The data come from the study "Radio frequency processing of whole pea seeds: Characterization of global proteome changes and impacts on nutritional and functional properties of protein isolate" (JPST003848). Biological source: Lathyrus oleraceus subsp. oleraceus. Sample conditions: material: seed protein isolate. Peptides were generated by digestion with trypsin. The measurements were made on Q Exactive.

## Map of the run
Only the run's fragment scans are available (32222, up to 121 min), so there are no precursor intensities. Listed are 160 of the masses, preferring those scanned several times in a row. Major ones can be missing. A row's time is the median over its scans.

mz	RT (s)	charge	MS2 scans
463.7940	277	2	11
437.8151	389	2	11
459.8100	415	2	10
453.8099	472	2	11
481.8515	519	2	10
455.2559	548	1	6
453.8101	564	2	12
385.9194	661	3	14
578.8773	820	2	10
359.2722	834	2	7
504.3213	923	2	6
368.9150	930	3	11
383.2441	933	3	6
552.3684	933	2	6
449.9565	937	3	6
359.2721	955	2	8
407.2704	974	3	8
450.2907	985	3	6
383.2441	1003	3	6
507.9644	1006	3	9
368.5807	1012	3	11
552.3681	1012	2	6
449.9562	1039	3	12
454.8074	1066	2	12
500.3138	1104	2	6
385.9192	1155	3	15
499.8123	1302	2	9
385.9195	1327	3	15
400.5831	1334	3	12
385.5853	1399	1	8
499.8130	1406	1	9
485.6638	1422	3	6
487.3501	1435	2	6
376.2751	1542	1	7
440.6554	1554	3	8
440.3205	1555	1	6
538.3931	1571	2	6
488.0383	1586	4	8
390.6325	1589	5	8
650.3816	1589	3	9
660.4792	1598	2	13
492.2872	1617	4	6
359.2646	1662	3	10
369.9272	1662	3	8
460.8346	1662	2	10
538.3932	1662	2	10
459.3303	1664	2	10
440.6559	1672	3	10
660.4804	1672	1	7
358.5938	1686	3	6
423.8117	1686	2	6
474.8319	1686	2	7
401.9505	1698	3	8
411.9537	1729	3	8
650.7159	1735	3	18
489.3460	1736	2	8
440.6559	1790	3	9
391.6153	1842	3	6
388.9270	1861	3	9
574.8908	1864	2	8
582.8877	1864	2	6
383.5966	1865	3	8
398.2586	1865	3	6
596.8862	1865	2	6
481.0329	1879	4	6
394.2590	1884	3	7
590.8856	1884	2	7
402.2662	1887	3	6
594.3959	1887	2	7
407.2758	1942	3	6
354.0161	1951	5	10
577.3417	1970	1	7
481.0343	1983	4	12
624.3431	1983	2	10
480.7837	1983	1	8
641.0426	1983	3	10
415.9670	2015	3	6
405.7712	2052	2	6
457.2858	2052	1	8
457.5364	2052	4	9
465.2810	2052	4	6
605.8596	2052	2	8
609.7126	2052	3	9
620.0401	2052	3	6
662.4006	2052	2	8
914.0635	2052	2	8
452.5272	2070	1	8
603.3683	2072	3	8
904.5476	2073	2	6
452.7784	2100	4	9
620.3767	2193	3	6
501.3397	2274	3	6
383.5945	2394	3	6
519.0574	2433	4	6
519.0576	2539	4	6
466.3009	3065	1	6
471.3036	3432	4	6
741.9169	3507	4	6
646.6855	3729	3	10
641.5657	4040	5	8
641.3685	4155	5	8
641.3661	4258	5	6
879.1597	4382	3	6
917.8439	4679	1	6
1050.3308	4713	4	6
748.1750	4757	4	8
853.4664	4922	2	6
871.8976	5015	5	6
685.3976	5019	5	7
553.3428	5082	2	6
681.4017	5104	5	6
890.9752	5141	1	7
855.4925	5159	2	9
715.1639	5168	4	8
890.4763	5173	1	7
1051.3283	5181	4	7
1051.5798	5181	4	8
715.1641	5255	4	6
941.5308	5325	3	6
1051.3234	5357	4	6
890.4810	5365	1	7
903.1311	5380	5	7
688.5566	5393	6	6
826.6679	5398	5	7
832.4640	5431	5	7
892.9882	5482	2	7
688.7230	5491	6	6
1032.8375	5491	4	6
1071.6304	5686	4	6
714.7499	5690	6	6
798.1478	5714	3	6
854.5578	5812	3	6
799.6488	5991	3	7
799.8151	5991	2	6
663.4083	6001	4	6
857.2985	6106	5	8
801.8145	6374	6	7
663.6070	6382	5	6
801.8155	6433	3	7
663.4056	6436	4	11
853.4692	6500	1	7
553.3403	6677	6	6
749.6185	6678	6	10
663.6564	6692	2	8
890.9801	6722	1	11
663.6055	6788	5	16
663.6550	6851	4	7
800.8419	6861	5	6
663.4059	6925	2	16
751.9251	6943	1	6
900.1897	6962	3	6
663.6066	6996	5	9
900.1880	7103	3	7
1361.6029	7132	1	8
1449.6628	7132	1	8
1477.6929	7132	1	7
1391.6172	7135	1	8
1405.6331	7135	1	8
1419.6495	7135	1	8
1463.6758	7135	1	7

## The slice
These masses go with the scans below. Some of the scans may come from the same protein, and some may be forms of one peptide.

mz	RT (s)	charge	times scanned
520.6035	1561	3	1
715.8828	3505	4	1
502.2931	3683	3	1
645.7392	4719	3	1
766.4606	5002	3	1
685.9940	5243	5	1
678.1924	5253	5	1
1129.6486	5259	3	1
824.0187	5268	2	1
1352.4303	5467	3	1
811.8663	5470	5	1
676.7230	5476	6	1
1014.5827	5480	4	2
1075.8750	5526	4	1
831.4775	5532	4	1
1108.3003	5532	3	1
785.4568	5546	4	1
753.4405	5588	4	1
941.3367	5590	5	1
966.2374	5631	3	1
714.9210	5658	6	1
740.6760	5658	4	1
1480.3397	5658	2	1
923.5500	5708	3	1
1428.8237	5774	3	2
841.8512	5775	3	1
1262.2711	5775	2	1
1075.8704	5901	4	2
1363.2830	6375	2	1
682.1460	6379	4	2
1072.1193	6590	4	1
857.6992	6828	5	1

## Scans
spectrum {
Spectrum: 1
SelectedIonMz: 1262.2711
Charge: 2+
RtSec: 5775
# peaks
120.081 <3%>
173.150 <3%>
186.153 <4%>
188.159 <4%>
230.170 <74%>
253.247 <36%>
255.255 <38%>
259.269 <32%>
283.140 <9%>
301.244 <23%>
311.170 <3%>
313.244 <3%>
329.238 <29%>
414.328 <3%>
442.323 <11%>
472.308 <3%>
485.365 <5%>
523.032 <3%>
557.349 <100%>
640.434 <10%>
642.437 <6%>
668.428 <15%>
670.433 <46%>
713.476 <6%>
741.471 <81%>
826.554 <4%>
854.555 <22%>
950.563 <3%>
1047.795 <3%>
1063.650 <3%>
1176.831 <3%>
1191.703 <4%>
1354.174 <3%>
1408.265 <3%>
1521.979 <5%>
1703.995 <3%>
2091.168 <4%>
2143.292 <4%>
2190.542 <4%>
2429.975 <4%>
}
Shortlist: {"(tmt)-VLDLAIPVNK(tmt)PGQLQSFLL": "90%"}
Protein: Vicilin 47k (vc-2, D3VNE2)
Annotation: 329.238 b1, 442.323 b2, 557.349 b3, 670.433 b4, 741.471 b5, 854.555 b6, 1521.979 b10, 301.244 a1, 414.328 a2, 642.437 a4, 713.476 a5, 826.554 a6, 283.140 PGQ internal, 311.170 PVN internal, 472.308 NK(tmt) internal, 668.428 PVNK(tmt) internal, 120.081 immonium F, 230.170 intact tag

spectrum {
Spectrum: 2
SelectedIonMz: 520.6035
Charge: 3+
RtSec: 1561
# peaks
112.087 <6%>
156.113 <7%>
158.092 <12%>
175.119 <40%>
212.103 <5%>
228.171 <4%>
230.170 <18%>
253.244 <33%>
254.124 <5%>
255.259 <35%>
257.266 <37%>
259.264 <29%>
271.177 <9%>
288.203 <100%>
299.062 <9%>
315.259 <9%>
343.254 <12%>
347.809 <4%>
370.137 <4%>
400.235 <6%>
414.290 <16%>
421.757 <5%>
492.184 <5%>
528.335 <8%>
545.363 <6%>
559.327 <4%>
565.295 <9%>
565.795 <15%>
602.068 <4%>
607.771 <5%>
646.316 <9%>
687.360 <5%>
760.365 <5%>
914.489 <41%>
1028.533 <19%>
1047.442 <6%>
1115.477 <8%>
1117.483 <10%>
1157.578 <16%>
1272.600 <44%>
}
Shortlist: {"(tmt)-LANRDDNEDLR": "99%"}
Protein: Vicilin 47k (vc-2, D3VNE2)
Annotation: 175.119 y1, 288.203 y2, 646.316 y5, 343.254 b1, 414.290 b2, 528.335 b3, 400.235 b5²⁺, 914.489 b6, 1028.533 b7, 1157.578 b8, 1272.600 b9, 158.092 y1-NH3, 271.177 y2-NH3, 315.259 a1, 112.087 immonium R-NH3, 230.170 intact tag

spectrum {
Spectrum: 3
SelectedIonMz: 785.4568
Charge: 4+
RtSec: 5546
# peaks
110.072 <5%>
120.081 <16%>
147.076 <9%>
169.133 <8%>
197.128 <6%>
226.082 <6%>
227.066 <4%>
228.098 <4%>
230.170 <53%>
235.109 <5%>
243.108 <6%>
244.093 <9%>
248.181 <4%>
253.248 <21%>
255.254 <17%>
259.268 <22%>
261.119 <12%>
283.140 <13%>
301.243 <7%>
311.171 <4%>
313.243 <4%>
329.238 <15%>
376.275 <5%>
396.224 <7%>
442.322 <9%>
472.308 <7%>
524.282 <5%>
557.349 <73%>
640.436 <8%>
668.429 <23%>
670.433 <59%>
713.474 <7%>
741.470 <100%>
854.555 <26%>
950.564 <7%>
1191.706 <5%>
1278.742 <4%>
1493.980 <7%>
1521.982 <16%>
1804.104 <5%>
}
Compared with scan 1, this peptide measures about 615.27 Da heavier. The peaks in common include that scan's b1, b2, b3, b4, b5, b6 and b10.
Shortlist: {"(tmt)-VLDLAIPVNK(tmt)PGQLQSFLLSGTQNQ": "90%"}
Protein: Vicilin 47k (vc-2, D3VNE2)
Annotation: 147.076 y1, 261.119 y2, 329.238 b1, 442.322 b2, 557.349 b3, 670.433 b4, 741.470 b5, 854.555 b6, 1521.982 b10, 1804.104 b13, 243.108 y2-H2O, 244.093 y2-NH3, 301.243 a1, 713.474 a5, 1493.980 a10, 169.133 PV-CO internal, 197.128 PV internal, 235.109 SF internal, 283.140 PGQ internal, 311.171 PVN internal, 396.224 PGQL internal, 472.308 NK(tmt) internal, 524.282 PGQLQ internal, 668.429 PVNK(tmt) internal, 120.081 immonium F, 230.170 intact tag

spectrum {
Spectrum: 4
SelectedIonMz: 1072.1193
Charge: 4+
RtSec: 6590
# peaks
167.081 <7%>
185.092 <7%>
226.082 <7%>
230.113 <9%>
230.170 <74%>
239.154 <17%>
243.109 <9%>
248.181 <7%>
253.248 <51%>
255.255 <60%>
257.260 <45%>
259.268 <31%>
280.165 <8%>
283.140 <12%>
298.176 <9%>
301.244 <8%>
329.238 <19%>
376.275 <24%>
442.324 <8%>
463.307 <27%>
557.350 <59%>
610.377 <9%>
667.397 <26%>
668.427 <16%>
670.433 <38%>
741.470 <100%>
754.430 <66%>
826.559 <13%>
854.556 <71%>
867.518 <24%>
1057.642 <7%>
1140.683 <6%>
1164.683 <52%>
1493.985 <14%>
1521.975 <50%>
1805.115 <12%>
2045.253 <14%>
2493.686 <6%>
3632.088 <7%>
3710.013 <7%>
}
Shortlist: {"(tmt)-VLDLAIPVNK(tmt)PGQLQSFLLSGTQNQPSLLSGFSK(tmt) selected as M+1": "50%", "(tmt)-VLDLAIPVNK(tmt)PGQLQSFLLSGTQN(deam)QPSLLSGFSK(tmt)": "10%", "(tmt)-VLDLAIPVNK(tmt)PGQ(deam)LQSFLLSGTQNQPSLLSGFSK(tmt)": "10%", "(tmt)-VLDLAIPVNK(tmt)PGQLQSFLLSGTQ(deam)NQPSLLSGFSK(tmt)": "5%"}
Protein: Vicilin 47k (vc-2, D3VNE2), if the peptide is right
Annotation, assuming the first: 376.275 y1, 463.307 y2, 610.377 y3, 667.397 y4, 754.430 y5, 867.518 y6, 1164.683 y9, 329.238 b1, 442.324 b2, 557.350 b3, 670.433 b4, 741.470 b5, 854.556 b6, 1521.975 b10, 2045.253 b15, 1057.642 b16-H2O²⁺, 301.244 a1, 826.559 a6, 1493.985 a10, 167.081 PS-H2O internal, 185.092 PS internal, 230.113 TQ internal, 243.109 QN internal, 280.165 PSL-H2O internal, 283.140 PGQ internal, 298.176 PSL internal, 668.427 PVNK(tmt) internal, 230.170 intact tag

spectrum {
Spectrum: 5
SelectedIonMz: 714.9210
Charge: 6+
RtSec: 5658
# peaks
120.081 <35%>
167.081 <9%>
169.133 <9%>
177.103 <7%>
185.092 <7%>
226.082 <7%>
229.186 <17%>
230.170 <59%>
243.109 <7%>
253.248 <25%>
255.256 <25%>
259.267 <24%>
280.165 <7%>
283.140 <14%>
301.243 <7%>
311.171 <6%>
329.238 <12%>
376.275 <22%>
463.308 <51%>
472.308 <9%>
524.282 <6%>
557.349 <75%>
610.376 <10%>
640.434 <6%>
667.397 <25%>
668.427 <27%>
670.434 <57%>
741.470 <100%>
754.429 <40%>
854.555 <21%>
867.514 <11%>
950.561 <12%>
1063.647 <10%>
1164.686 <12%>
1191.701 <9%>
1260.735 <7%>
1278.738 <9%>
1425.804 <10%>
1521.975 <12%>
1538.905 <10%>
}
Compared with scan 3, the neutral mass is about 1145.68 Da heavier. Recurring here: that scan's b1, b3, b4, b5, b6 and b10.
Shortlist: {"(tmt)-VLDLAIPVNK(tmt)PGQLQSFLLSGTQNQPSLLSGFSK(tmt)": "90%"}
Protein: Vicilin 47k (vc-2, D3VNE2)
Annotation: 376.275 y1, 463.308 y2, 610.376 y3, 667.397 y4, 754.429 y5, 867.514 y6, 1164.686 y9, 329.238 b1, 557.349 b3, 670.434 b4, 741.470 b5, 854.555 b6, 1521.975 b10, 301.243 a1, 167.081 PS-H2O internal, 185.092 PS internal, 243.109 QN internal, 283.140 PGQ internal, 311.171 PVN internal, 472.308 NK(tmt) internal, 524.282 PGQLQ internal, 668.427 PVNK(tmt) internal, 120.081 immonium F, 230.170 intact tag

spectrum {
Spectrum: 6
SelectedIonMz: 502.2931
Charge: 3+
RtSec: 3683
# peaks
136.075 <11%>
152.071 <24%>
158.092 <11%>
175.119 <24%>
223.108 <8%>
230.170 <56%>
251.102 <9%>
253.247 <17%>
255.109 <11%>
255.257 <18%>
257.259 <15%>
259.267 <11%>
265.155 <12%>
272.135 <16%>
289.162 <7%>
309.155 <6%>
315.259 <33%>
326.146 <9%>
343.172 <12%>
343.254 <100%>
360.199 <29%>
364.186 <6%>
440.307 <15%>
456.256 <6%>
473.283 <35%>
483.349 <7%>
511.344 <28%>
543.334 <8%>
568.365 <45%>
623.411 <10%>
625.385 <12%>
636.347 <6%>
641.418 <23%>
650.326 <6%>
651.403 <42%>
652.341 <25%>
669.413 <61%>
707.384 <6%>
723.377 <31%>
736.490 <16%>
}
Shortlist: none found

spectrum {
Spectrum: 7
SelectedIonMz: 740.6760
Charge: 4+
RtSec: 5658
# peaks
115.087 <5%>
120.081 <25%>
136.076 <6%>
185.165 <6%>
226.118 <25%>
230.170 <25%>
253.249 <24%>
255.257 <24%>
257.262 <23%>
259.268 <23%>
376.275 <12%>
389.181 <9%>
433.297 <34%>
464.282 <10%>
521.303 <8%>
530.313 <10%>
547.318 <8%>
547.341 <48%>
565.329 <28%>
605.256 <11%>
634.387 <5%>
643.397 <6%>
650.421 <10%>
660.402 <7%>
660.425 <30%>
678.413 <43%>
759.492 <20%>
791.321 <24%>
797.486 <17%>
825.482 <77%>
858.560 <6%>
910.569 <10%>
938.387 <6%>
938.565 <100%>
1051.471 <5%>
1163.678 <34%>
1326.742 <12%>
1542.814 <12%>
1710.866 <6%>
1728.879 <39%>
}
Shortlist: {"(tmt)-PHTLFLPQYTDADFILVVLNGK(tmt)": "98%"}
Protein: Vicilin 47k (vc-2, D3VNE2)
Annotation: 376.275 y1, 433.297 y2, 547.341 y3, 660.425 y4, 759.492 y5, 858.560 y6, 464.282 b2, 565.329 b3, 678.413 b4, 825.482 b5, 938.565 b6, 1163.678 b8, 1326.742 b9, 1542.814 b11, 1728.879 b13, 530.313 y3-NH3, 643.397 y4-NH3, 547.318 b3-H2O, 660.402 b4-H2O, 1710.866 b13-H2O, 650.421 a4, 797.486 a5, 910.569 a6, 226.118 PQ internal, 389.181 PQY internal, 605.256 PQYTD internal, 120.081 immonium F, 136.076 immonium Y, 230.170 intact tag

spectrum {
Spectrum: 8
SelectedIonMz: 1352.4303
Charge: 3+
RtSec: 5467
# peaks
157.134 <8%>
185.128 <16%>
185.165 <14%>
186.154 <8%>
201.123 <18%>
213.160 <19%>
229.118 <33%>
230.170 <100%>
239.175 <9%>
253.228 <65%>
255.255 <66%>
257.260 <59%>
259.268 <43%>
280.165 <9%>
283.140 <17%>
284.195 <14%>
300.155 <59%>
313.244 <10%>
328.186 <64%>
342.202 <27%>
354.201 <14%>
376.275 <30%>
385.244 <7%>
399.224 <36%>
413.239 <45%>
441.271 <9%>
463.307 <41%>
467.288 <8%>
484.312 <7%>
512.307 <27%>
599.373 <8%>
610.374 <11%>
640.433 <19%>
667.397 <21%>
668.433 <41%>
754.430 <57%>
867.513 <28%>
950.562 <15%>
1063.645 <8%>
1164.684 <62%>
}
Against scan 5, the neutral mass is about 229.21 Da lighter. Recurring here: that scan's y1, y2, y3, y4, y5, y6 and y9.
Shortlist: {"VLDLAIPVNK(tmt)PGQLQSFLLSGTQNQPSLLSGFSK(tmt)": "90%"}
Protein: Vicilin 47k (vc-2, D3VNE2)
Annotation: 376.275 y1, 463.307 y2, 610.374 y3, 667.397 y4, 754.430 y5, 867.513 y6, 1164.684 y9, 213.160 b2, 328.186 b3, 441.271 b4, 512.307 b5, 185.165 a2, 484.312 a5, 283.140 PGQ internal, 300.155 DLA internal, 342.202 LDL internal, 413.239 LDLA internal, 668.433 PVNK(tmt) internal, 230.170 intact tag

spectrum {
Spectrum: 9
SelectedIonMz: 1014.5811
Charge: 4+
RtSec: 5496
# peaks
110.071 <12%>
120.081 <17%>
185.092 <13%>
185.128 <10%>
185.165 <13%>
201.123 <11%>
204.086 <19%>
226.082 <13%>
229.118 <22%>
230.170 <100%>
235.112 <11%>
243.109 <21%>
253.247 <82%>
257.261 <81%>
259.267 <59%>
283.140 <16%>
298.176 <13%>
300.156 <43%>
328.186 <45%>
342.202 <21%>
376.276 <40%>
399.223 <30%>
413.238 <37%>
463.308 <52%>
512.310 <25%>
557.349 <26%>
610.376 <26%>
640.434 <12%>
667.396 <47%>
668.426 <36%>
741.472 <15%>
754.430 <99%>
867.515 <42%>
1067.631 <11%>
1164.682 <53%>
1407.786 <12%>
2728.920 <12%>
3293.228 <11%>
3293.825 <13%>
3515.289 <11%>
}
Same neutral mass as scan 8, in a different charge state and at about the same time. Recurring here: scan 8's b5, y1, y2, y3, y4, y5, y6 and y9.
Shortlist: {"VLDLAIPVNK(tmt)PGQLQSFLLSGTQNQPSLLSGFSK(tmt)": "90%"}
Protein: Vicilin 47k (vc-2, D3VNE2)
Annotation: 376.276 y1, 463.308 y2, 610.376 y3, 667.396 y4, 754.430 y5, 867.515 y6, 1067.631 y8, 1164.682 y9, 328.186 b3, 512.310 b5, 185.165 a2, 283.140 PGQ internal, 298.176 PSL internal, 300.156 DLA internal, 342.202 LDL internal, 413.238 LDLA internal, 668.426 PVNK(tmt) internal, 120.081 immonium F, 230.170 intact tag

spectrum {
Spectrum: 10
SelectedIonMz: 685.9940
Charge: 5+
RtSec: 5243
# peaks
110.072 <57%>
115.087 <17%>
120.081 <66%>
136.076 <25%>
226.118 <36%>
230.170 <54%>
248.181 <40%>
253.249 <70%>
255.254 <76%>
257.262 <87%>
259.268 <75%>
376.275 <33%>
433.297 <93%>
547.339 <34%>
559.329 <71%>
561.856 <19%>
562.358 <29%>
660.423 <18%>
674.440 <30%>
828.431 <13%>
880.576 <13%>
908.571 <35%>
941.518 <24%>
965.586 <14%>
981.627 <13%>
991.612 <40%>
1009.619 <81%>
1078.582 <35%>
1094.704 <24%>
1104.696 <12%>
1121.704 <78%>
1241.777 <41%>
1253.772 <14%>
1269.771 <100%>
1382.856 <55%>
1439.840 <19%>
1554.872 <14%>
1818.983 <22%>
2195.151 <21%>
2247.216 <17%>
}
Relative to scan 7, the neutral mass is about 466.26 Da heavier. Recurring here: scan 7's y1, y2, y3 and y4. Moved by the same mass: scan 7's b13 to 2195.151 (b15 here).
Shortlist: {"(tmt)-SK(tmt)PHTLFLPQYTDADFILVVLNGK(tmt) with a sodium ion in place of a proton (+21.982 Da); the site is not settled": "90%"}
Protein: Vicilin 47k (vc-2, D3VNE2)
Annotation: 376.275 y1, 433.297 y2, 547.339 y3, 660.423 y4, 1439.840 y11, 1554.872 y12, 1818.983 y14, 908.571 b4, 1009.619 b5, 561.856 b6²⁺, 1269.771 b7, 1382.856 b8, 2195.151 b15, 991.612 b5-H2O, 1104.696 b6-H2O, 880.576 a4, 981.627 a5, 1241.777 a7, 226.118 PQ internal, 110.072 immonium H, 120.081 immonium F, 136.076 immonium Y, 230.170 intact tag

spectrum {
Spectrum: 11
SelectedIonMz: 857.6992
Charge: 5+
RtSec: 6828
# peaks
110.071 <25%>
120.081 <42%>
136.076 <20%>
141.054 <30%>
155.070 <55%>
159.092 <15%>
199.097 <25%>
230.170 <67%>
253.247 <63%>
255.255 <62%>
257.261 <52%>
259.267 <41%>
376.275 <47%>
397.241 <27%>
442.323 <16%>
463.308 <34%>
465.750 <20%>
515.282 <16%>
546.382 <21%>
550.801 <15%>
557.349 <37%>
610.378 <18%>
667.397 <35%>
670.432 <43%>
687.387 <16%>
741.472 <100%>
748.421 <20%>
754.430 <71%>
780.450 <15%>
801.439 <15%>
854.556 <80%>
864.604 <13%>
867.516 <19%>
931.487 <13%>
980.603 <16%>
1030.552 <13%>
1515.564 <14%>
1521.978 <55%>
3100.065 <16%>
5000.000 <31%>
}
Same neutral mass as scan 5, at another charge, but 20 min later. Shared peaks include scan 5's b6, b10, y1, y2, y3, y4, y5 and y6.
Shortlist: {"(tmt)-VLDLAIPVNK(tmt)PGQLQSFLLSGTQNQPSLLSGFSK(tmt)": "90%"}
Protein: Vicilin 47k (vc-2, D3VNE2)
Annotation: 376.275 y1, 463.308 y2, 610.378 y3, 667.397 y4, 754.430 y5, 867.516 y6, 980.603 y7, 442.323 b2, 557.349 b3, 670.432 b4, 741.472 b5, 854.556 b6, 1521.978 b10, 120.081 immonium F, 230.170 intact tag

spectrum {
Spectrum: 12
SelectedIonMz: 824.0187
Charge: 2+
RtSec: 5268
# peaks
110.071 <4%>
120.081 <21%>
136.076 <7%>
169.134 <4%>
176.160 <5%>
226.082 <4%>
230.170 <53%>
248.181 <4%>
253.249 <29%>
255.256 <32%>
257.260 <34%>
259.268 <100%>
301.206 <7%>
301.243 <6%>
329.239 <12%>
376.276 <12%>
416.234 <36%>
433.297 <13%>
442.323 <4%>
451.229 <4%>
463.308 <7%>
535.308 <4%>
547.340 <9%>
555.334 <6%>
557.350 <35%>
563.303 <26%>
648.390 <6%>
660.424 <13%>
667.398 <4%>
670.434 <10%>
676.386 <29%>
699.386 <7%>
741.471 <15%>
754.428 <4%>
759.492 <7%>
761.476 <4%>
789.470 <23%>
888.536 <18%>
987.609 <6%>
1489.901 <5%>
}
Compared with scan 7, the neutral mass is about 1312.65 Da lighter. Recurring here: scan 7's y1, y2, y3, y4 and y5. Shifted by that mass: that scan's b13 to 416.234 (b2 here).
Shortlist: {"(tmt)-ADFILVVLNGK(tmt)": "99%"}
Protein: Vicilin 47k (vc-2, D3VNE2)
Annotation: 376.276 y1, 433.297 y2, 547.340 y3, 660.424 y4, 759.492 y5, 301.206 b1, 416.234 b2, 563.303 b3, 676.386 b4, 789.470 b5, 888.536 b6, 987.609 b7, 535.308 a3, 648.390 a4, 761.476 a5, 120.081 immonium F, 230.170 intact tag

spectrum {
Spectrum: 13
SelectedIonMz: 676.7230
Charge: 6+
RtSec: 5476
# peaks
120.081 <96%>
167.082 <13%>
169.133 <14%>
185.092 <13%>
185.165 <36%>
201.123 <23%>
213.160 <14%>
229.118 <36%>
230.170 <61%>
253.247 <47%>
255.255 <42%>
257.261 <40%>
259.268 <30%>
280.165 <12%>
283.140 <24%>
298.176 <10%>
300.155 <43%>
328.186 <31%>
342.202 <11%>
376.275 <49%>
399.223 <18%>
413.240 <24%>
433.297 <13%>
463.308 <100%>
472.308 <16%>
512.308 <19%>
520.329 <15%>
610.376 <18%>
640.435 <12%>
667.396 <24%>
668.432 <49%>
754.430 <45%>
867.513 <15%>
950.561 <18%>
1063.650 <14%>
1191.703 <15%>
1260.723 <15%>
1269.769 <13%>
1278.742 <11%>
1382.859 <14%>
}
The same neutral mass as scan 9, in a different charge state and at about the same time. Recurring here: scan 9's b3, b5, y1, y2, y3, y4, y5 and y6.
Shortlist: {"VLDLAIPVNK(tmt)PGQLQSFLLSGTQNQPSLLSGFSK(tmt)": "90%"}
Protein: Vicilin 47k (vc-2, D3VNE2)
Annotation: 376.275 y1, 463.308 y2, 610.376 y3, 667.396 y4, 754.430 y5, 867.513 y6, 213.160 b2, 328.186 b3, 512.308 b5, 185.165 a2, 167.082 PS-H2O internal, 185.092 PS internal, 201.123 LS internal, 229.118 LD internal, 280.165 PSL-H2O internal, 283.140 PGQ internal, 298.176 PSL internal, 300.155 DLA internal, 342.202 LDL internal, 413.240 LDLA internal, 472.308 NK(tmt) internal, 668.432 PVNK(tmt) internal, 120.081 immonium F, 230.170 intact tag

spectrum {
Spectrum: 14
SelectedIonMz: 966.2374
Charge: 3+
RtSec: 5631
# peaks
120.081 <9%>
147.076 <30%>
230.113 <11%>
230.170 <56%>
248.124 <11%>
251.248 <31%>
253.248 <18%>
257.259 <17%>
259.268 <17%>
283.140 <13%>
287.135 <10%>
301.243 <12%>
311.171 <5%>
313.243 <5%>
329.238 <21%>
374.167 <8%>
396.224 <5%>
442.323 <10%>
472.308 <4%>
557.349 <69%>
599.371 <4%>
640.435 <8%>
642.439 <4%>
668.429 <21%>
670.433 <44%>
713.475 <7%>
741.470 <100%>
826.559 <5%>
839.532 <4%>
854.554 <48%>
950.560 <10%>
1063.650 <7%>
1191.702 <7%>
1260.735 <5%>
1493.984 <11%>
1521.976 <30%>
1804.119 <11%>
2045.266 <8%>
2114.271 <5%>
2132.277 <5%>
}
Relative to scan 3, the neutral mass is about 242.11 Da lighter. Recurring here: scan 3's b2, b3, b4, b5, b6, b10, b13 and y1.
Shortlist: {"(tmt)-VLDLAIPVNK(tmt)PGQLQSFLLSGTQ": "99%"}
Protein: Vicilin 47k (vc-2, D3VNE2)
Annotation: 147.076 y1, 248.124 y2, 329.238 b1, 442.323 b2, 557.349 b3, 670.433 b4, 741.470 b5, 854.554 b6, 1521.976 b10, 1804.119 b13, 2045.266 b15, 2132.277 b16, 230.113 y2-H2O, 287.135 y3-H2O, 374.167 y4-H2O, 2114.271 b16-H2O, 301.243 a1, 642.439 a4, 713.475 a5, 826.559 a6, 1493.984 a10, 283.140 PGQ internal, 311.171 PVN internal, 396.224 PGQL internal, 472.308 NK(tmt) internal, 668.429 PVNK(tmt) internal, 120.081 immonium F, 230.170 intact tag

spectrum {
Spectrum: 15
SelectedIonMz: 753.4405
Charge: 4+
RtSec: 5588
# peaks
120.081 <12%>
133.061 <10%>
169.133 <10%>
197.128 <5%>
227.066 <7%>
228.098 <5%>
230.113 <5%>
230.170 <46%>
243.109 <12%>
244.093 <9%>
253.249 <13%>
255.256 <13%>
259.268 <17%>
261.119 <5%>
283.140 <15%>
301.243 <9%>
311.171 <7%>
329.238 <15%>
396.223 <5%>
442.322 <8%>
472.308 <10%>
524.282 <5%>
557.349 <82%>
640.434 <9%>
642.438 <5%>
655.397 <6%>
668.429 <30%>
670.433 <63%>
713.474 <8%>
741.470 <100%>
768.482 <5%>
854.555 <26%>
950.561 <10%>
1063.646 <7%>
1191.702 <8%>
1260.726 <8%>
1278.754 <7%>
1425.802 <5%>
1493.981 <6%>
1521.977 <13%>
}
Relative to scan 14, this peptide measures about 114.04 Da heavier. Recurring here: that scan's b1, b2, b3, b4, b5, b6 and b10. Shifted by that mass: scan 14's y1 to 261.119 (y2 here).
Shortlist: {"(tmt)-VLDLAIPVNK(tmt)PGQLQSFLLSGTQN": "90%"}
Protein: Vicilin 47k (vc-2, D3VNE2)
Annotation: 133.061 y1, 261.119 y2, 329.238 b1, 442.322 b2, 557.349 b3, 670.433 b4, 741.470 b5, 854.555 b6, 1521.977 b10, 243.109 y2-H2O, 244.093 y2-NH3, 301.243 a1, 642.438 a4, 713.474 a5, 1493.981 a10, 169.133 PV-CO internal, 197.128 PV internal, 230.113 TQ internal, 283.140 PGQ internal, 311.171 PVN internal, 396.223 PGQL internal, 472.308 NK(tmt) internal, 524.282 PGQLQ internal, 668.429 PVNK(tmt) internal, 120.081 immonium F, 230.170 intact tag

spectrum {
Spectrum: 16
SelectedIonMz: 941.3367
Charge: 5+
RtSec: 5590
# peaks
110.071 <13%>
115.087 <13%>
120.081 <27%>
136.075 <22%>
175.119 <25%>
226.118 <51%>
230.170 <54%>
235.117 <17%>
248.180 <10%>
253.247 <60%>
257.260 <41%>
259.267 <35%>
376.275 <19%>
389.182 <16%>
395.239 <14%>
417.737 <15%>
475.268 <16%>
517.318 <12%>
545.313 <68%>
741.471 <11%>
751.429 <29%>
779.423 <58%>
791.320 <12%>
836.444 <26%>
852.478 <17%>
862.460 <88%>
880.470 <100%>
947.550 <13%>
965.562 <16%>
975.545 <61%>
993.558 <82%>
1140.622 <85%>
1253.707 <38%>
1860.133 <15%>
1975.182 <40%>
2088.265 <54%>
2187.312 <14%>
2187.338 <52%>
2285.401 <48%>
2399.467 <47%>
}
Shortlist: {"(tmt)-SK(succ)PHTLFLPQYTDADFILVVLNGK(tmt)ATLTVLK(tmt)SNDR": "40%"}
Protein: Vicilin 47k (vc-2, D3VNE2), if the peptide is right
Annotation: 175.119 y1, 1975.182 y14, 2088.265 y15, 2187.312 y16, 2399.467 y18, 545.313 b2, 779.423 b4, 880.470 b5, 993.558 b6, 1140.622 b7, 1253.707 b8, 862.460 b5-H2O, 975.545 b6-H2O, 517.318 a2, 751.429 a4, 852.478 a5, 965.562 a6, 226.118 PQ internal, 235.117 PH internal, 389.182 PQY internal, 110.071 immonium H, 120.081 immonium F, 136.075 immonium Y, 230.170 intact tag

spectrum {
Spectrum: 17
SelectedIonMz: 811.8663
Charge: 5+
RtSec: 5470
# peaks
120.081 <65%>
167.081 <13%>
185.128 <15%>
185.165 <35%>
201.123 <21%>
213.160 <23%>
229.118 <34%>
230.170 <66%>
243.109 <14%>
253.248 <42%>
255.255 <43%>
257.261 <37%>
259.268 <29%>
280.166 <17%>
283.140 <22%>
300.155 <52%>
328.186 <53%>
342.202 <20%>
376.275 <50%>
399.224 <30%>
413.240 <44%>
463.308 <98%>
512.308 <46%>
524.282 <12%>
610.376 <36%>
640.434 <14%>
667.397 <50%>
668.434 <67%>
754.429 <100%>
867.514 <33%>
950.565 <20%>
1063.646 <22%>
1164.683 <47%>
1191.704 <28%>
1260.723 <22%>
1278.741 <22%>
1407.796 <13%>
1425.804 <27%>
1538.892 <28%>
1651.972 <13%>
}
The same neutral mass as scan 9, in a different charge state and at about the same time. The peaks in common include that scan's b5, y1, y2, y3, y4, y5, y6 and y9.
Shortlist: {"VLDLAIPVNK(tmt)PGQLQSFLLSGTQNQPSLLSGFSK(tmt)": "90%"}
Protein: Vicilin 47k (vc-2, D3VNE2)
Annotation: 376.275 y1, 463.308 y2, 610.376 y3, 667.397 y4, 754.429 y5, 867.514 y6, 1164.683 y9, 213.160 b2, 328.186 b3, 512.308 b5, 185.165 a2, 185.128 LA internal, 201.123 LS internal, 229.118 LD internal, 243.109 QN internal, 283.140 PGQ internal, 300.155 DLA internal, 342.202 LDL internal, 413.240 LDLA internal, 524.282 PGQLQ internal, 668.434 PVNK(tmt) internal, 120.081 immonium F, 230.170 intact tag

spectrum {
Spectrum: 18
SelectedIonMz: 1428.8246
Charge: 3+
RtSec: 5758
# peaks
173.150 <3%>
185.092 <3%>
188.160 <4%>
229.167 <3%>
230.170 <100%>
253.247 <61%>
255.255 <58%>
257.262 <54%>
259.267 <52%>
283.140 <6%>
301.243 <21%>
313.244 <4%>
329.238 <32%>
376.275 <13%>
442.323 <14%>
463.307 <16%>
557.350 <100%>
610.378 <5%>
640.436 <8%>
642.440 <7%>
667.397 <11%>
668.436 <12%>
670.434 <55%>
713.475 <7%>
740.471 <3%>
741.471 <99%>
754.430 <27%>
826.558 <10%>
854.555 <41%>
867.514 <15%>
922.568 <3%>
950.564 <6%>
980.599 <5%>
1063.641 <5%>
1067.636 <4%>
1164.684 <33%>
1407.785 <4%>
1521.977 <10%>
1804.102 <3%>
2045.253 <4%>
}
Same neutral mass as scan 11, in a different charge state, but 18 min earlier. Recurring here: that scan's b10, y1, y2, y3, y4, y5, y6 and y7.
Shortlist: {"(tmt)-VLDLAIPVNK(tmt)PGQLQSFLLSGTQNQPSLLSGFSK(tmt)": "99%"}
Protein: Vicilin 47k (vc-2, D3VNE2)
Annotation: 376.275 y1, 463.307 y2, 610.378 y3, 667.397 y4, 754.430 y5, 867.514 y6, 980.599 y7, 1067.636 y8, 1164.684 y9, 329.238 b1, 442.323 b2, 557.350 b3, 670.434 b4, 741.471 b5, 854.555 b6, 1521.977 b10, 1804.102 b13, 2045.253 b15, 301.243 a1, 642.440 a4, 713.475 a5, 826.558 a6, 185.092 PS internal, 283.140 PGQ internal, 230.170 intact tag

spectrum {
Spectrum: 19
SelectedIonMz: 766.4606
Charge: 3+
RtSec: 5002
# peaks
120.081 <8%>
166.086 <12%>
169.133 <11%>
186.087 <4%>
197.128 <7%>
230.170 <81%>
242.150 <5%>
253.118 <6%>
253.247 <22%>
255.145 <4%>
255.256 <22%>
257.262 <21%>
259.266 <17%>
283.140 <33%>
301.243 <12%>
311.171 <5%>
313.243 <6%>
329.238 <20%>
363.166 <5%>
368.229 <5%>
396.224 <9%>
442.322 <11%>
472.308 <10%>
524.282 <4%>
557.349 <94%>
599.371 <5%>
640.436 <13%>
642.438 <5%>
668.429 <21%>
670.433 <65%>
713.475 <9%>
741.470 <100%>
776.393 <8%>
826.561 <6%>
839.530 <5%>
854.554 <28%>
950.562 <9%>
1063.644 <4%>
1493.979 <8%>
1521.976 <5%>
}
Compared with scan 1, this peptide measures about 226.17 Da lighter. Shared peaks include that scan's b1, b2, b3, b4, b5, b6 and b10.
Shortlist: {"(tmt)-VLDLAIPVNK(tmt)PGQLQSF": "99%"}
Protein: Vicilin 47k (vc-2, D3VNE2)
Annotation: 166.086 y1, 253.118 y2, 776.393 y7, 329.238 b1, 442.322 b2, 557.349 b3, 670.433 b4, 741.470 b5, 854.554 b6, 1521.976 b10, 363.166 y3-H2O, 301.243 a1, 642.438 a4, 713.475 a5, 826.561 a6, 1493.979 a10, 169.133 PV-CO internal, 186.087 GQ internal, 197.128 PV internal, 242.150 QL internal, 283.140 PGQ internal, 311.171 PVN internal, 396.224 PGQL internal, 472.308 NK(tmt) internal, 524.282 PGQLQ internal, 668.429 PVNK(tmt) internal, 120.081 immonium F, 230.170 intact tag

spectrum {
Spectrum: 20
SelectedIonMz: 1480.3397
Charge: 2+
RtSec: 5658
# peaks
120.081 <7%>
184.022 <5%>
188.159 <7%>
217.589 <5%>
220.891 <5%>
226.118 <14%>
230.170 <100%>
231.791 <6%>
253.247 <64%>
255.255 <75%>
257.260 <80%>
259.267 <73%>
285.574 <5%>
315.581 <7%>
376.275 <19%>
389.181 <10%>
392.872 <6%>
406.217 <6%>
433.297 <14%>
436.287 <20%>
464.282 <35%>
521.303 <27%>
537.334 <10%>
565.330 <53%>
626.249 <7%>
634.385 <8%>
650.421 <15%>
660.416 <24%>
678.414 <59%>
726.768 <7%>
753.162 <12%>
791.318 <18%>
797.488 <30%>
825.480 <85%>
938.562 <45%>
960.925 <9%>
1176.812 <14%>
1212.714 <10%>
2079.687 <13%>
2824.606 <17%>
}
The same neutral mass as scan 7, at another charge and at about the same time. The peaks in common include scan 7's b2, b3, b4, b5, b6, y1 and y2.
Shortlist: {"(tmt)-PHTLFLPQYTDADFILVVLNGK(tmt)": "90%"}
Protein: Vicilin 47k (vc-2, D3VNE2)
Annotation: 376.275 y1, 433.297 y2, 464.282 b2, 565.330 b3, 678.414 b4, 825.480 b5, 938.562 b6, 436.287 a2, 537.334 a3, 650.421 a4, 797.488 a5, 389.181 PQY internal, 120.081 immonium F, 230.170 intact tag

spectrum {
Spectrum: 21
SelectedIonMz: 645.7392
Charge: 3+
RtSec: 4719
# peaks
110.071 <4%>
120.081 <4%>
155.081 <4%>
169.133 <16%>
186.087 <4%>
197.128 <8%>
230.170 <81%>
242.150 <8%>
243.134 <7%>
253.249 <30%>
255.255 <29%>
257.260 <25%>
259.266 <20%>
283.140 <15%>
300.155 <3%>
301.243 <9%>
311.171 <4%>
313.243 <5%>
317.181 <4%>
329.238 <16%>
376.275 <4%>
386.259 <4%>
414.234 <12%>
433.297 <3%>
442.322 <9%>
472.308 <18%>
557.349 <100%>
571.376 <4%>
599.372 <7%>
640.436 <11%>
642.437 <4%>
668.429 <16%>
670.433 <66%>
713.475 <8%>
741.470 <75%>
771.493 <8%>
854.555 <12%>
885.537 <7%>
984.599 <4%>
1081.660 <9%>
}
Relative to scan 19, the neutral mass is about 362.16 Da lighter. Shared peaks include scan 19's b1, b2, b3, b4, b5 and b6. Shifted by that mass: scan 19's y7 to 414.234 (y4 here).
Shortlist: {"(tmt)-VLDLAIPVNK(tmt)PGQL": "99%"}
Protein: Vicilin 47k (vc-2, D3VNE2)
Annotation: 317.181 y3, 414.234 y4, 771.493 y5, 885.537 y6, 984.599 y7, 1081.660 y8, 329.238 b1, 442.322 b2, 557.349 b3, 670.433 b4, 741.470 b5, 854.555 b6, 242.150 y2-H2O, 243.134 y2-NH3, 300.155 y3-NH3, 301.243 a1, 642.437 a4, 713.475 a5, 155.081 PG internal, 169.133 PV-CO internal, 186.087 GQ internal, 197.128 PV internal, 283.140 PGQ internal, 311.171 PVN internal, 472.308 NK(tmt) internal, 571.376 VNK(tmt) internal, 668.429 PVNK(tmt) internal, 230.170 intact tag

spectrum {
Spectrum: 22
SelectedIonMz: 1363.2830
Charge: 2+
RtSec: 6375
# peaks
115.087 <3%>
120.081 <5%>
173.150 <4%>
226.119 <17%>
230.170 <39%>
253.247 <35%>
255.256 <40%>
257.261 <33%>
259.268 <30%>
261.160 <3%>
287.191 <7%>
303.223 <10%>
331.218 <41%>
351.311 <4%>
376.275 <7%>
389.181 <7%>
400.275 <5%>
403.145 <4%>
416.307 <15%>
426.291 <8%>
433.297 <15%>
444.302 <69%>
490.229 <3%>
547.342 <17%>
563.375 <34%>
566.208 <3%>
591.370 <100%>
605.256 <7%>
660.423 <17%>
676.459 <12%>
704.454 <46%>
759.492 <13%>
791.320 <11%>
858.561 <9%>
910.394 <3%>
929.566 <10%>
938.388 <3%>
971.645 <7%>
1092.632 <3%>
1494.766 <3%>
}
Against scan 20, this peptide measures about 234.11 Da lighter. Shared peaks include that scan's y1 and y2. Moved by the same mass: that scan's b3 to 331.218 (b1 here), b4 to 444.302 (b2 here), b5 to 591.370 (b3 here), b6 to 704.454 (b4 here).
Shortlist: {"(tmt)-TLFLPQYTDADFILVVLNGK(tmt)": "99%"}
Protein: Vicilin 47k (vc-2, D3VNE2)
Annotation: 376.275 y1, 433.297 y2, 547.342 y3, 660.423 y4, 759.492 y5, 858.561 y6, 971.645 y7, 331.218 b1, 444.302 b2, 591.370 b3, 704.454 b4, 929.566 b6, 1092.632 b7, 1494.766 b11, 426.291 b2-H2O, 303.223 a1, 416.307 a2, 563.375 a3, 676.459 a4, 226.119 PQ internal, 261.160 LF internal, 389.181 PQY internal, 403.145 TDAD internal, 490.229 PQYT internal, 605.256 PQYTD internal, 120.081 immonium F, 230.170 intact tag

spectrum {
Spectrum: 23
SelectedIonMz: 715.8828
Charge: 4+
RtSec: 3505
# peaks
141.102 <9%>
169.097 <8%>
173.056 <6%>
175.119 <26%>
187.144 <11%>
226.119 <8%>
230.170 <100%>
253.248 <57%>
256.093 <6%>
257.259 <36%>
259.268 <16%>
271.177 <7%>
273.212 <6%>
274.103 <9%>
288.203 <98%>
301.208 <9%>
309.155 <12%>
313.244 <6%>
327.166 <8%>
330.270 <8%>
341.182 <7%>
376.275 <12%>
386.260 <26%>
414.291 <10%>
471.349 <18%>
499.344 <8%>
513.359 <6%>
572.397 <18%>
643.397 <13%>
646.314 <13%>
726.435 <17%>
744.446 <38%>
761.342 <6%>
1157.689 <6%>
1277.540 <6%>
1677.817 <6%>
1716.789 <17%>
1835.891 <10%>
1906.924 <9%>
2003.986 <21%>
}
Against scan 2, this peptide measures about 1300.71 Da heavier. Recurring here: that scan's y1, y2 and y5.
Shortlist: {"GDTIK(tmt)LPAGTIAYLANRDDNEDLR": "90%"}
Protein: Vicilin 47k (vc-2, D3VNE2)
Annotation: 175.119 y1, 288.203 y2, 646.314 y5, 761.342 y6, 1677.817 y14, 1835.891 y16, 1906.924 y17, 2003.986 y18, 173.056 b2, 274.103 b3, 744.446 b5, 271.177 y2-NH3, 256.093 b3-H2O, 726.435 b5-H2O, 226.119 PAG internal, 327.166 PAGT internal, 572.397 TIK(tmt) internal, 230.170 intact tag

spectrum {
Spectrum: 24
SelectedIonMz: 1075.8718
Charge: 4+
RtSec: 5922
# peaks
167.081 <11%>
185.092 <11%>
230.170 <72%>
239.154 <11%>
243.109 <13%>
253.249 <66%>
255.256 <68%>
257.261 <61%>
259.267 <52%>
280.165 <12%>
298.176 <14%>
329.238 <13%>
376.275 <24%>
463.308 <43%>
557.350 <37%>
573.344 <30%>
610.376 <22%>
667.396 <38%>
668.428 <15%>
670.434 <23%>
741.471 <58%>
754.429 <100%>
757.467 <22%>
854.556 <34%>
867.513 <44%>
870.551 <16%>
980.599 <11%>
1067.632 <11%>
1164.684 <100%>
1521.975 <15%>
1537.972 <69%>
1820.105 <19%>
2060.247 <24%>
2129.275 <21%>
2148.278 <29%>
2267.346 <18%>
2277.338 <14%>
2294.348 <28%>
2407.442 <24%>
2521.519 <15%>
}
Relative to scan 5, this peptide measures about 15.98 Da heavier. The peaks in common include scan 5's b10, y1, y2, y3, y4, y5, y6 and y9.
Shortlist: {"(tmt)-VLDLAIPVNK(tmt)P(ox)GQLQSFLLSGTQNQPSLLSGFSK(tmt)": "60%", "(tmt)-VLDLAIP(ox)VNK(tmt)PGQLQSFLLSGTQNQPSLLSGFSK(tmt)": "5%"}
Too few site-determining ions to place the modification firmly.
Protein: Vicilin 47k (vc-2, D3VNE2), if the peptide is right
Annotation, assuming the first: 376.275 y1, 463.308 y2, 610.376 y3, 667.396 y4, 754.429 y5, 867.513 y6, 980.599 y7, 1067.632 y8, 1164.684 y9, 329.238 b1, 557.350 b3, 670.434 b4, 741.471 b5, 854.556 b6, 1521.975 b10, 1820.105 b13, 2148.278 b16, 2521.519 b19, 2277.338 b17-H2O, 167.081 PS-H2O internal, 185.092 PS internal, 243.109 QN internal, 280.165 PSL-H2O internal, 298.176 PSL internal, 668.428 PVNK(tmt) internal, 230.170 intact tag

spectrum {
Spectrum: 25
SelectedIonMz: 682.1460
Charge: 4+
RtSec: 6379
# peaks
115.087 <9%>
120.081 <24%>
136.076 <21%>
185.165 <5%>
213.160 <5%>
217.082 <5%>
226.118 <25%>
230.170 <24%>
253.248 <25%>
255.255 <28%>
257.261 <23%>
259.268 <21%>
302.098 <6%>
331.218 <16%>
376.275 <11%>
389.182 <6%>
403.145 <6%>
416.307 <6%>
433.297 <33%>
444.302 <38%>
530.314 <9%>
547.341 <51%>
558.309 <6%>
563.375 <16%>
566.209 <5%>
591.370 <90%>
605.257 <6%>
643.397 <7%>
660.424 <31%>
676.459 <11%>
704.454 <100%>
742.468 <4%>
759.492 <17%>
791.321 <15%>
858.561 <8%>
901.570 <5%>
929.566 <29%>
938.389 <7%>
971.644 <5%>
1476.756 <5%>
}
Same neutral mass as scan 22, at another charge and at about the same time. Recurring here: scan 22's b6, y1, y2, y3, y4, y5, y6 and y7.
Shortlist: {"(tmt)-TLFLPQYTDADFILVVLNGK(tmt)": "99%"}
Protein: Vicilin 47k (vc-2, D3VNE2)
Annotation: 376.275 y1, 433.297 y2, 547.341 y3, 660.424 y4, 759.492 y5, 858.561 y6, 971.644 y7, 331.218 b1, 444.302 b2, 591.370 b3, 704.454 b4, 929.566 b6, 530.314 y3-NH3, 643.397 y4-NH3, 742.468 y5-NH3, 1476.756 b11-H2O, 416.307 a2, 563.375 a3, 676.459 a4, 901.570 a6, 185.165 LV-CO internal, 213.160 LV internal, 217.082 TD internal, 226.118 PQ internal, 302.098 DAD internal, 389.182 PQY internal, 403.145 TDAD internal, 605.257 PQYTD internal, 120.081 immonium F, 136.076 immonium Y, 230.170 intact tag

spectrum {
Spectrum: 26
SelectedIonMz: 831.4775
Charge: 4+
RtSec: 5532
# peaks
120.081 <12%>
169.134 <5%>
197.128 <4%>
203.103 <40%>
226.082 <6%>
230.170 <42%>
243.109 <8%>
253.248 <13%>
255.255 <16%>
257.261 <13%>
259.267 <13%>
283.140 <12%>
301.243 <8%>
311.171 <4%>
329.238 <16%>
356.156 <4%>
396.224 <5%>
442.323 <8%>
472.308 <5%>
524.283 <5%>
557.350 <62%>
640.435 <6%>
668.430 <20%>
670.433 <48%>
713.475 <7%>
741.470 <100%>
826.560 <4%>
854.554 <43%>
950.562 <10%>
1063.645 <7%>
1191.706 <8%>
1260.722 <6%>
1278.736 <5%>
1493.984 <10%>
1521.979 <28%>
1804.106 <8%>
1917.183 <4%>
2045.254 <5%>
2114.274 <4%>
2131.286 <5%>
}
Compared with scan 3, the neutral mass is about 184.08 Da heavier. Shared peaks include scan 3's b1, b2, b3, b4, b5, b6, b10 and b13.
Shortlist: {"(tmt)-VLDLAIPVNK(tmt)PGQLQSFLLSGTQNQPS": "90%"}
Protein: Vicilin 47k (vc-2, D3VNE2)
Annotation: 203.103 y2, 329.238 b1, 442.323 b2, 557.350 b3, 670.433 b4, 741.470 b5, 854.554 b6, 1521.979 b10, 1804.106 b13, 1917.183 b14, 2045.254 b15, 2114.274 b16-H2O, 301.243 a1, 713.475 a5, 826.560 a6, 1493.984 a10, 169.134 PV-CO internal, 197.128 PV internal, 243.109 QN internal, 283.140 PGQ internal, 311.171 PVN internal, 396.224 PGQL internal, 472.308 NK(tmt) internal, 524.283 PGQLQ internal, 668.430 PVNK(tmt) internal, 120.081 immonium F, 230.170 intact tag

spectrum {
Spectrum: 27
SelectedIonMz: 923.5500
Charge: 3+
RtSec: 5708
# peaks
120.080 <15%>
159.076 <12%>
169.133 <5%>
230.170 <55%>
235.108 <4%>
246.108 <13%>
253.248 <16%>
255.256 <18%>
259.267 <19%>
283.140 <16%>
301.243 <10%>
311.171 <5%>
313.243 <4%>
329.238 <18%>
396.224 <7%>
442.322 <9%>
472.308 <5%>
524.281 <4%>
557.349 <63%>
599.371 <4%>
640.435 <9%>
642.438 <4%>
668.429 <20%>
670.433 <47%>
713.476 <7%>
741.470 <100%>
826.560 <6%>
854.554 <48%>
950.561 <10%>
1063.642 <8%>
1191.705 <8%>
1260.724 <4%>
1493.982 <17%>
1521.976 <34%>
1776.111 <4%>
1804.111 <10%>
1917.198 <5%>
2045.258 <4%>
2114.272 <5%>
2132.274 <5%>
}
Relative to scan 14, this peptide measures about 128.06 Da lighter. Shared peaks include that scan's b3, b4, b5, b6, b10, b13, b15 and b16.
Shortlist: {"(tmt)-VLDLAIPVNK(tmt)PGQLQSFLLSGT": "99%"}
Protein: Vicilin 47k (vc-2, D3VNE2)
Annotation: 329.238 b1, 442.322 b2, 557.349 b3, 670.433 b4, 741.470 b5, 854.554 b6, 1521.976 b10, 1804.111 b13, 1917.198 b14, 2045.258 b15, 2132.274 b16, 159.076 y2-H2O, 246.108 y3-H2O, 2114.272 b16-H2O, 301.243 a1, 642.438 a4, 713.476 a5, 826.560 a6, 1493.982 a10, 1776.111 a13, 235.108 SF internal, 283.140 PGQ internal, 311.171 PVN internal, 396.224 PGQL internal, 472.308 NK(tmt) internal, 524.281 PGQLQ internal, 668.429 PVNK(tmt) internal, 120.080 immonium F, 230.170 intact tag

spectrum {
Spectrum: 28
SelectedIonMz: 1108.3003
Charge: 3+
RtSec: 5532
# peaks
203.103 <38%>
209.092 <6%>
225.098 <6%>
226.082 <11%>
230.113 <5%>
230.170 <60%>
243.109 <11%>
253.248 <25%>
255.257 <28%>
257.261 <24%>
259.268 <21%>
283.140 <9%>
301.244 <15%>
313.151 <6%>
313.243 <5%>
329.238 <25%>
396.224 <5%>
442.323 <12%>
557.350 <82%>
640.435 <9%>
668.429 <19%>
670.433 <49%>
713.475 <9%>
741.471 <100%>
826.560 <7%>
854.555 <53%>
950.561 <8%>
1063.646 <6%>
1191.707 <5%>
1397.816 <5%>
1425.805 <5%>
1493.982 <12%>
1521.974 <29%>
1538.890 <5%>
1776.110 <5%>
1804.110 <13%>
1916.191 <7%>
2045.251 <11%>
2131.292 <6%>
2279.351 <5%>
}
Same neutral mass as scan 26, in a different charge state and at about the same time. The peaks in common include scan 26's b3, b4, b5, b6, b10, b13, b15 and y2.
Shortlist: {"(tmt)-VLDLAIPVNK(tmt)PGQLQSFLLSGTQNQPS": "90%"}
Protein: Vicilin 47k (vc-2, D3VNE2)
Annotation: 203.103 y2, 329.238 b1, 442.323 b2, 557.350 b3, 670.433 b4, 741.471 b5, 854.555 b6, 1521.974 b10, 1804.110 b13, 2045.251 b15, 2279.351 b17, 313.151 y3-H2O, 301.244 a1, 713.475 a5, 826.560 a6, 1493.982 a10, 1776.110 a13, 230.113 TQ internal, 243.109 QN internal, 283.140 PGQ internal, 396.224 PGQL internal, 668.429 PVNK(tmt) internal, 230.170 intact tag

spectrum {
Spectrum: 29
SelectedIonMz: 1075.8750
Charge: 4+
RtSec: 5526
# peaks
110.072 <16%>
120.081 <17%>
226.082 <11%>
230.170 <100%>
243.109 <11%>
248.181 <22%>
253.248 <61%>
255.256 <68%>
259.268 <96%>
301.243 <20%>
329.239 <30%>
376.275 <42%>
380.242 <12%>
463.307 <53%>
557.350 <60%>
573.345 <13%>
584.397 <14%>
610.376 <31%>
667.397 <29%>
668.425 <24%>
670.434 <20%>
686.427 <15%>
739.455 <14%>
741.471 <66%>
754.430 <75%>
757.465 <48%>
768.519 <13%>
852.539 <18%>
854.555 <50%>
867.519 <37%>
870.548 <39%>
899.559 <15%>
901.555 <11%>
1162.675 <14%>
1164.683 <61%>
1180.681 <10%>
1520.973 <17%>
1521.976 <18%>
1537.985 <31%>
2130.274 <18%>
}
Shortlist: {"(tmt)-VLDLAIPVNK(tmt)P(ox)GQLQSFLLSGTQNQPSLLSGFSK(tmt)": "35%"}
Protein: Vicilin 47k (vc-2, D3VNE2), if the peptide is right
Annotation: 376.275 y1, 463.307 y2, 610.376 y3, 667.397 y4, 754.430 y5, 867.519 y6, 1164.683 y9, 329.239 b1, 557.350 b3, 670.434 b4, 741.471 b5, 854.555 b6, 1521.976 b10, 901.555 b13-H2O²⁺, 2130.274 b16-H2O, 301.243 a1, 243.109 QN internal, 668.425 PVNK(tmt) internal, 120.081 immonium F, 230.170 intact tag

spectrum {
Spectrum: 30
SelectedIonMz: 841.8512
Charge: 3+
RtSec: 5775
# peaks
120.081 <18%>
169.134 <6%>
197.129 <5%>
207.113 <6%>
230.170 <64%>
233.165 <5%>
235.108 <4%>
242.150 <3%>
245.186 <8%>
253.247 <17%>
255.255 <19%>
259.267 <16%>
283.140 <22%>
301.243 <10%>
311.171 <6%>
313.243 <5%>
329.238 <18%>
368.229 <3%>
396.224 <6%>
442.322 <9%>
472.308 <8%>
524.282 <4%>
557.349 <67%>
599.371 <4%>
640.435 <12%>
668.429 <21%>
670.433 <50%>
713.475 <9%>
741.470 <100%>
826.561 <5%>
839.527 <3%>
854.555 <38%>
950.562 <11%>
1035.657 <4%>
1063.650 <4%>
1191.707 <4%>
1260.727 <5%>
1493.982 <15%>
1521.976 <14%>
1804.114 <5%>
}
Same neutral mass as scan 1, at another charge and at about the same time. The peaks in common include scan 1's b1, b2, b3, b4, b5, b6 and b10.
Shortlist: {"(tmt)-VLDLAIPVNK(tmt)PGQLQSFLL": "99%"}
Protein: Vicilin 47k (vc-2, D3VNE2)
Annotation: 245.186 y2, 329.238 b1, 442.322 b2, 557.349 b3, 670.433 b4, 741.470 b5, 854.555 b6, 1521.976 b10, 1804.114 b13, 301.243 a1, 713.475 a5, 826.561 a6, 1493.982 a10, 169.134 PV-CO internal, 197.129 PV internal, 207.113 SF-CO internal, 235.108 SF internal, 242.150 QL internal, 283.140 PGQ internal, 311.171 PVN internal, 396.224 PGQL internal, 472.308 NK(tmt) internal, 524.282 PGQLQ internal, 668.429 PVNK(tmt) internal, 120.081 immonium F, 230.170 intact tag

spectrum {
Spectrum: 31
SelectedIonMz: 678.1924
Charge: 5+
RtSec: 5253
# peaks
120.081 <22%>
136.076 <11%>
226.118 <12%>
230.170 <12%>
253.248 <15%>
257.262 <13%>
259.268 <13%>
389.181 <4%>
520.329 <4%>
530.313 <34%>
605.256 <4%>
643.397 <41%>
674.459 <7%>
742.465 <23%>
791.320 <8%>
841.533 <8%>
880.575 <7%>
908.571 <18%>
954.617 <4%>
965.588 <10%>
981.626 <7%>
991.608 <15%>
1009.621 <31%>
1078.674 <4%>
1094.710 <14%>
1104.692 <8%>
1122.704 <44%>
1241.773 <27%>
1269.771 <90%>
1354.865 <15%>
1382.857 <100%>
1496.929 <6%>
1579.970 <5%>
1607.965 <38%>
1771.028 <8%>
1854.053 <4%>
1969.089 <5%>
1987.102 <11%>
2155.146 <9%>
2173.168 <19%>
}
Compared with scan 10, this peptide measures about 39.01 Da lighter. Recurring here: scan 10's b4, b5, b7 and b8.
Shortlist: {"(tmt)-SK(tmt)PHTLFLPQYTDADFILVVLN(-nh3)GK(tmt)": "75%"}
Protein: Vicilin 47k (vc-2, D3VNE2), if the peptide is right
Annotation: 530.313 y3, 643.397 y4, 742.465 y5, 841.533 y6, 954.617 y7, 674.459 b2, 908.571 b4, 1009.621 b5, 1122.704 b6, 1269.771 b7, 1382.857 b8, 1607.965 b10, 1771.028 b11, 1987.102 b13, 2173.168 b15, 991.608 b5-H2O, 1104.692 b6-H2O, 1854.053 b12-H2O, 1969.089 b13-H2O, 2155.146 b15-H2O, 880.575 a4, 981.626 a5, 1094.710 a6, 1241.773 a7, 1354.865 a8, 1579.970 a10, 226.118 PQ internal, 389.181 PQY internal, 605.256 PQYTD internal, 120.081 immonium F, 136.076 immonium Y, 230.170 intact tag

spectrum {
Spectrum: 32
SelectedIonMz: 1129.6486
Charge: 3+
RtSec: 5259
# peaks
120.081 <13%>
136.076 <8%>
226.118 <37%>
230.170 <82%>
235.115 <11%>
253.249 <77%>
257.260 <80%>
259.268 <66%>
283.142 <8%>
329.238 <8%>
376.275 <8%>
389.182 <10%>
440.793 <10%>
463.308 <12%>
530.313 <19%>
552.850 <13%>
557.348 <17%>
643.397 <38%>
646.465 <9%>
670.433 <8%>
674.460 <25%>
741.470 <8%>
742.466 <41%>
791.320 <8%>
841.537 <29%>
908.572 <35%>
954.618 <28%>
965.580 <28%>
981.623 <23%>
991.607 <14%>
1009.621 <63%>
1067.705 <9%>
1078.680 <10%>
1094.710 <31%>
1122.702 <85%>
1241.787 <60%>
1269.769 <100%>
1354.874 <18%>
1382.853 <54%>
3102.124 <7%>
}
Compared with scan 10, the neutral mass is about 39.01 Da lighter. The peaks in common include scan 10's b4, b5, b7, b8 and y1.
Shortlist: {"(tmt)-SK(tmt)PHTLFLPQYTDADFILVVLN(-nh3)GK(tmt)": "75%"}
Protein: Vicilin 47k (vc-2, D3VNE2), if the peptide is right
Annotation: 376.275 y1, 530.313 y3, 643.397 y4, 742.466 y5, 841.537 y6, 954.618 y7, 1067.705 y8, 674.460 b2, 908.572 b4, 1009.621 b5, 1122.702 b6, 1269.769 b7, 1382.853 b8, 991.607 b5-H2O, 552.850 b6-H2O²⁺, 646.465 a2, 981.623 a5, 1094.710 a6, 226.118 PQ internal, 389.182 PQY internal, 120.081 immonium F, 136.076 immonium Y, 230.170 intact tag

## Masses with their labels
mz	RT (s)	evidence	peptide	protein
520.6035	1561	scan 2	(tmt)-LANRDDNEDLR	vc-2
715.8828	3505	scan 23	GDTIK(tmt)LPAGTIAYLANRDDNEDLR	vc-2
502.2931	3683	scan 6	no label	-
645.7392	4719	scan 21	(tmt)-VLDLAIPVNK(tmt)PGQL	vc-2
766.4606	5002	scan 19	(tmt)-VLDLAIPVNK(tmt)PGQLQSF	vc-2
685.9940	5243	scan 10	(tmt)-SK(tmt)PHTLFLPQYTDADFILVVLNGK(tmt) with a sodium ion in place of a proton (+21.982 Da); the site is not settled	vc-2
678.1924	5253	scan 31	(tmt)-SK(tmt)PHTLFLPQYTDADFILVVLN(-nh3)GK(tmt) (uncertain)	vc-2, if the peptide is right
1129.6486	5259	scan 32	(tmt)-SK(tmt)PHTLFLPQYTDADFILVVLN(-nh3)GK(tmt) (uncertain)	vc-2, if the peptide is right
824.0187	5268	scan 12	(tmt)-ADFILVVLNGK(tmt)	vc-2
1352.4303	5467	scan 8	VLDLAIPVNK(tmt)PGQLQSFLLSGTQNQPSLLSGFSK(tmt)	vc-2
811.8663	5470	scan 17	VLDLAIPVNK(tmt)PGQLQSFLLSGTQNQPSLLSGFSK(tmt)	vc-2
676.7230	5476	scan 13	VLDLAIPVNK(tmt)PGQLQSFLLSGTQNQPSLLSGFSK(tmt)	vc-2
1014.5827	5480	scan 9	VLDLAIPVNK(tmt)PGQLQSFLLSGTQNQPSLLSGFSK(tmt)	vc-2
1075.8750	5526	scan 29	(tmt)-VLDLAIPVNK(tmt)P(ox)GQLQSFLLSGTQNQPSLLSGFSK(tmt) (only a guess)	vc-2, if the peptide is right
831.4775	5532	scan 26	(tmt)-VLDLAIPVNK(tmt)PGQLQSFLLSGTQNQPS	vc-2
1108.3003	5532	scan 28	(tmt)-VLDLAIPVNK(tmt)PGQLQSFLLSGTQNQPS	vc-2
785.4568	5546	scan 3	(tmt)-VLDLAIPVNK(tmt)PGQLQSFLLSGTQNQ	vc-2
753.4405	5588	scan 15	(tmt)-VLDLAIPVNK(tmt)PGQLQSFLLSGTQN	vc-2
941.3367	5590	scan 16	(tmt)-SK(succ)PHTLFLPQYTDADFILVVLNGK(tmt)ATLTVLK(tmt)SNDR (only a guess)	vc-2, if the peptide is right
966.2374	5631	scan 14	(tmt)-VLDLAIPVNK(tmt)PGQLQSFLLSGTQ	vc-2
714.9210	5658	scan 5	(tmt)-VLDLAIPVNK(tmt)PGQLQSFLLSGTQNQPSLLSGFSK(tmt)	vc-2
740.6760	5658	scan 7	(tmt)-PHTLFLPQYTDADFILVVLNGK(tmt)	vc-2
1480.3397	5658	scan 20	(tmt)-PHTLFLPQYTDADFILVVLNGK(tmt)	vc-2
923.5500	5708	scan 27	(tmt)-VLDLAIPVNK(tmt)PGQLQSFLLSGT	vc-2
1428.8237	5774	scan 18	(tmt)-VLDLAIPVNK(tmt)PGQLQSFLLSGTQNQPSLLSGFSK(tmt)	vc-2
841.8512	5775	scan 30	(tmt)-VLDLAIPVNK(tmt)PGQLQSFLL	vc-2
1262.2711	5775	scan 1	(tmt)-VLDLAIPVNK(tmt)PGQLQSFLL	vc-2
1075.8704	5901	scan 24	(tmt)-VLDLAIPVNK(tmt)P(ox)GQLQSFLLSGTQNQPSLLSGFSK(tmt) (uncertain)	vc-2, if the peptide is right
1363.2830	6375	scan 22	(tmt)-TLFLPQYTDADFILVVLNGK(tmt)	vc-2
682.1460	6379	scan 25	(tmt)-TLFLPQYTDADFILVVLNGK(tmt)	vc-2
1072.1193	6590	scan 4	(tmt)-VLDLAIPVNK(tmt)PGQLQSFLLSGTQNQPSLLSGFSK(tmt) selected as M+1 (uncertain)	vc-2, if the peptide is right
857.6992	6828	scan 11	(tmt)-VLDLAIPVNK(tmt)PGQLQSFLLSGTQNQPSLLSGFSK(tmt)	vc-2

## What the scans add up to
- Scans 1, 2, 3, 5, 7, 8, 9, 10, 11, 12, 13, 14, 15, 17, 18, 19, 20, 21, 22, 23, 25, 26, 27, 28 and 30: 15 peptides of Vicilin 47k (vc-2, D3VNE2). These scans cover residues 76-99 and 118-175 of its 438 residues. Scans 4, 16, 24, 29, 31 and 32 may belong here too.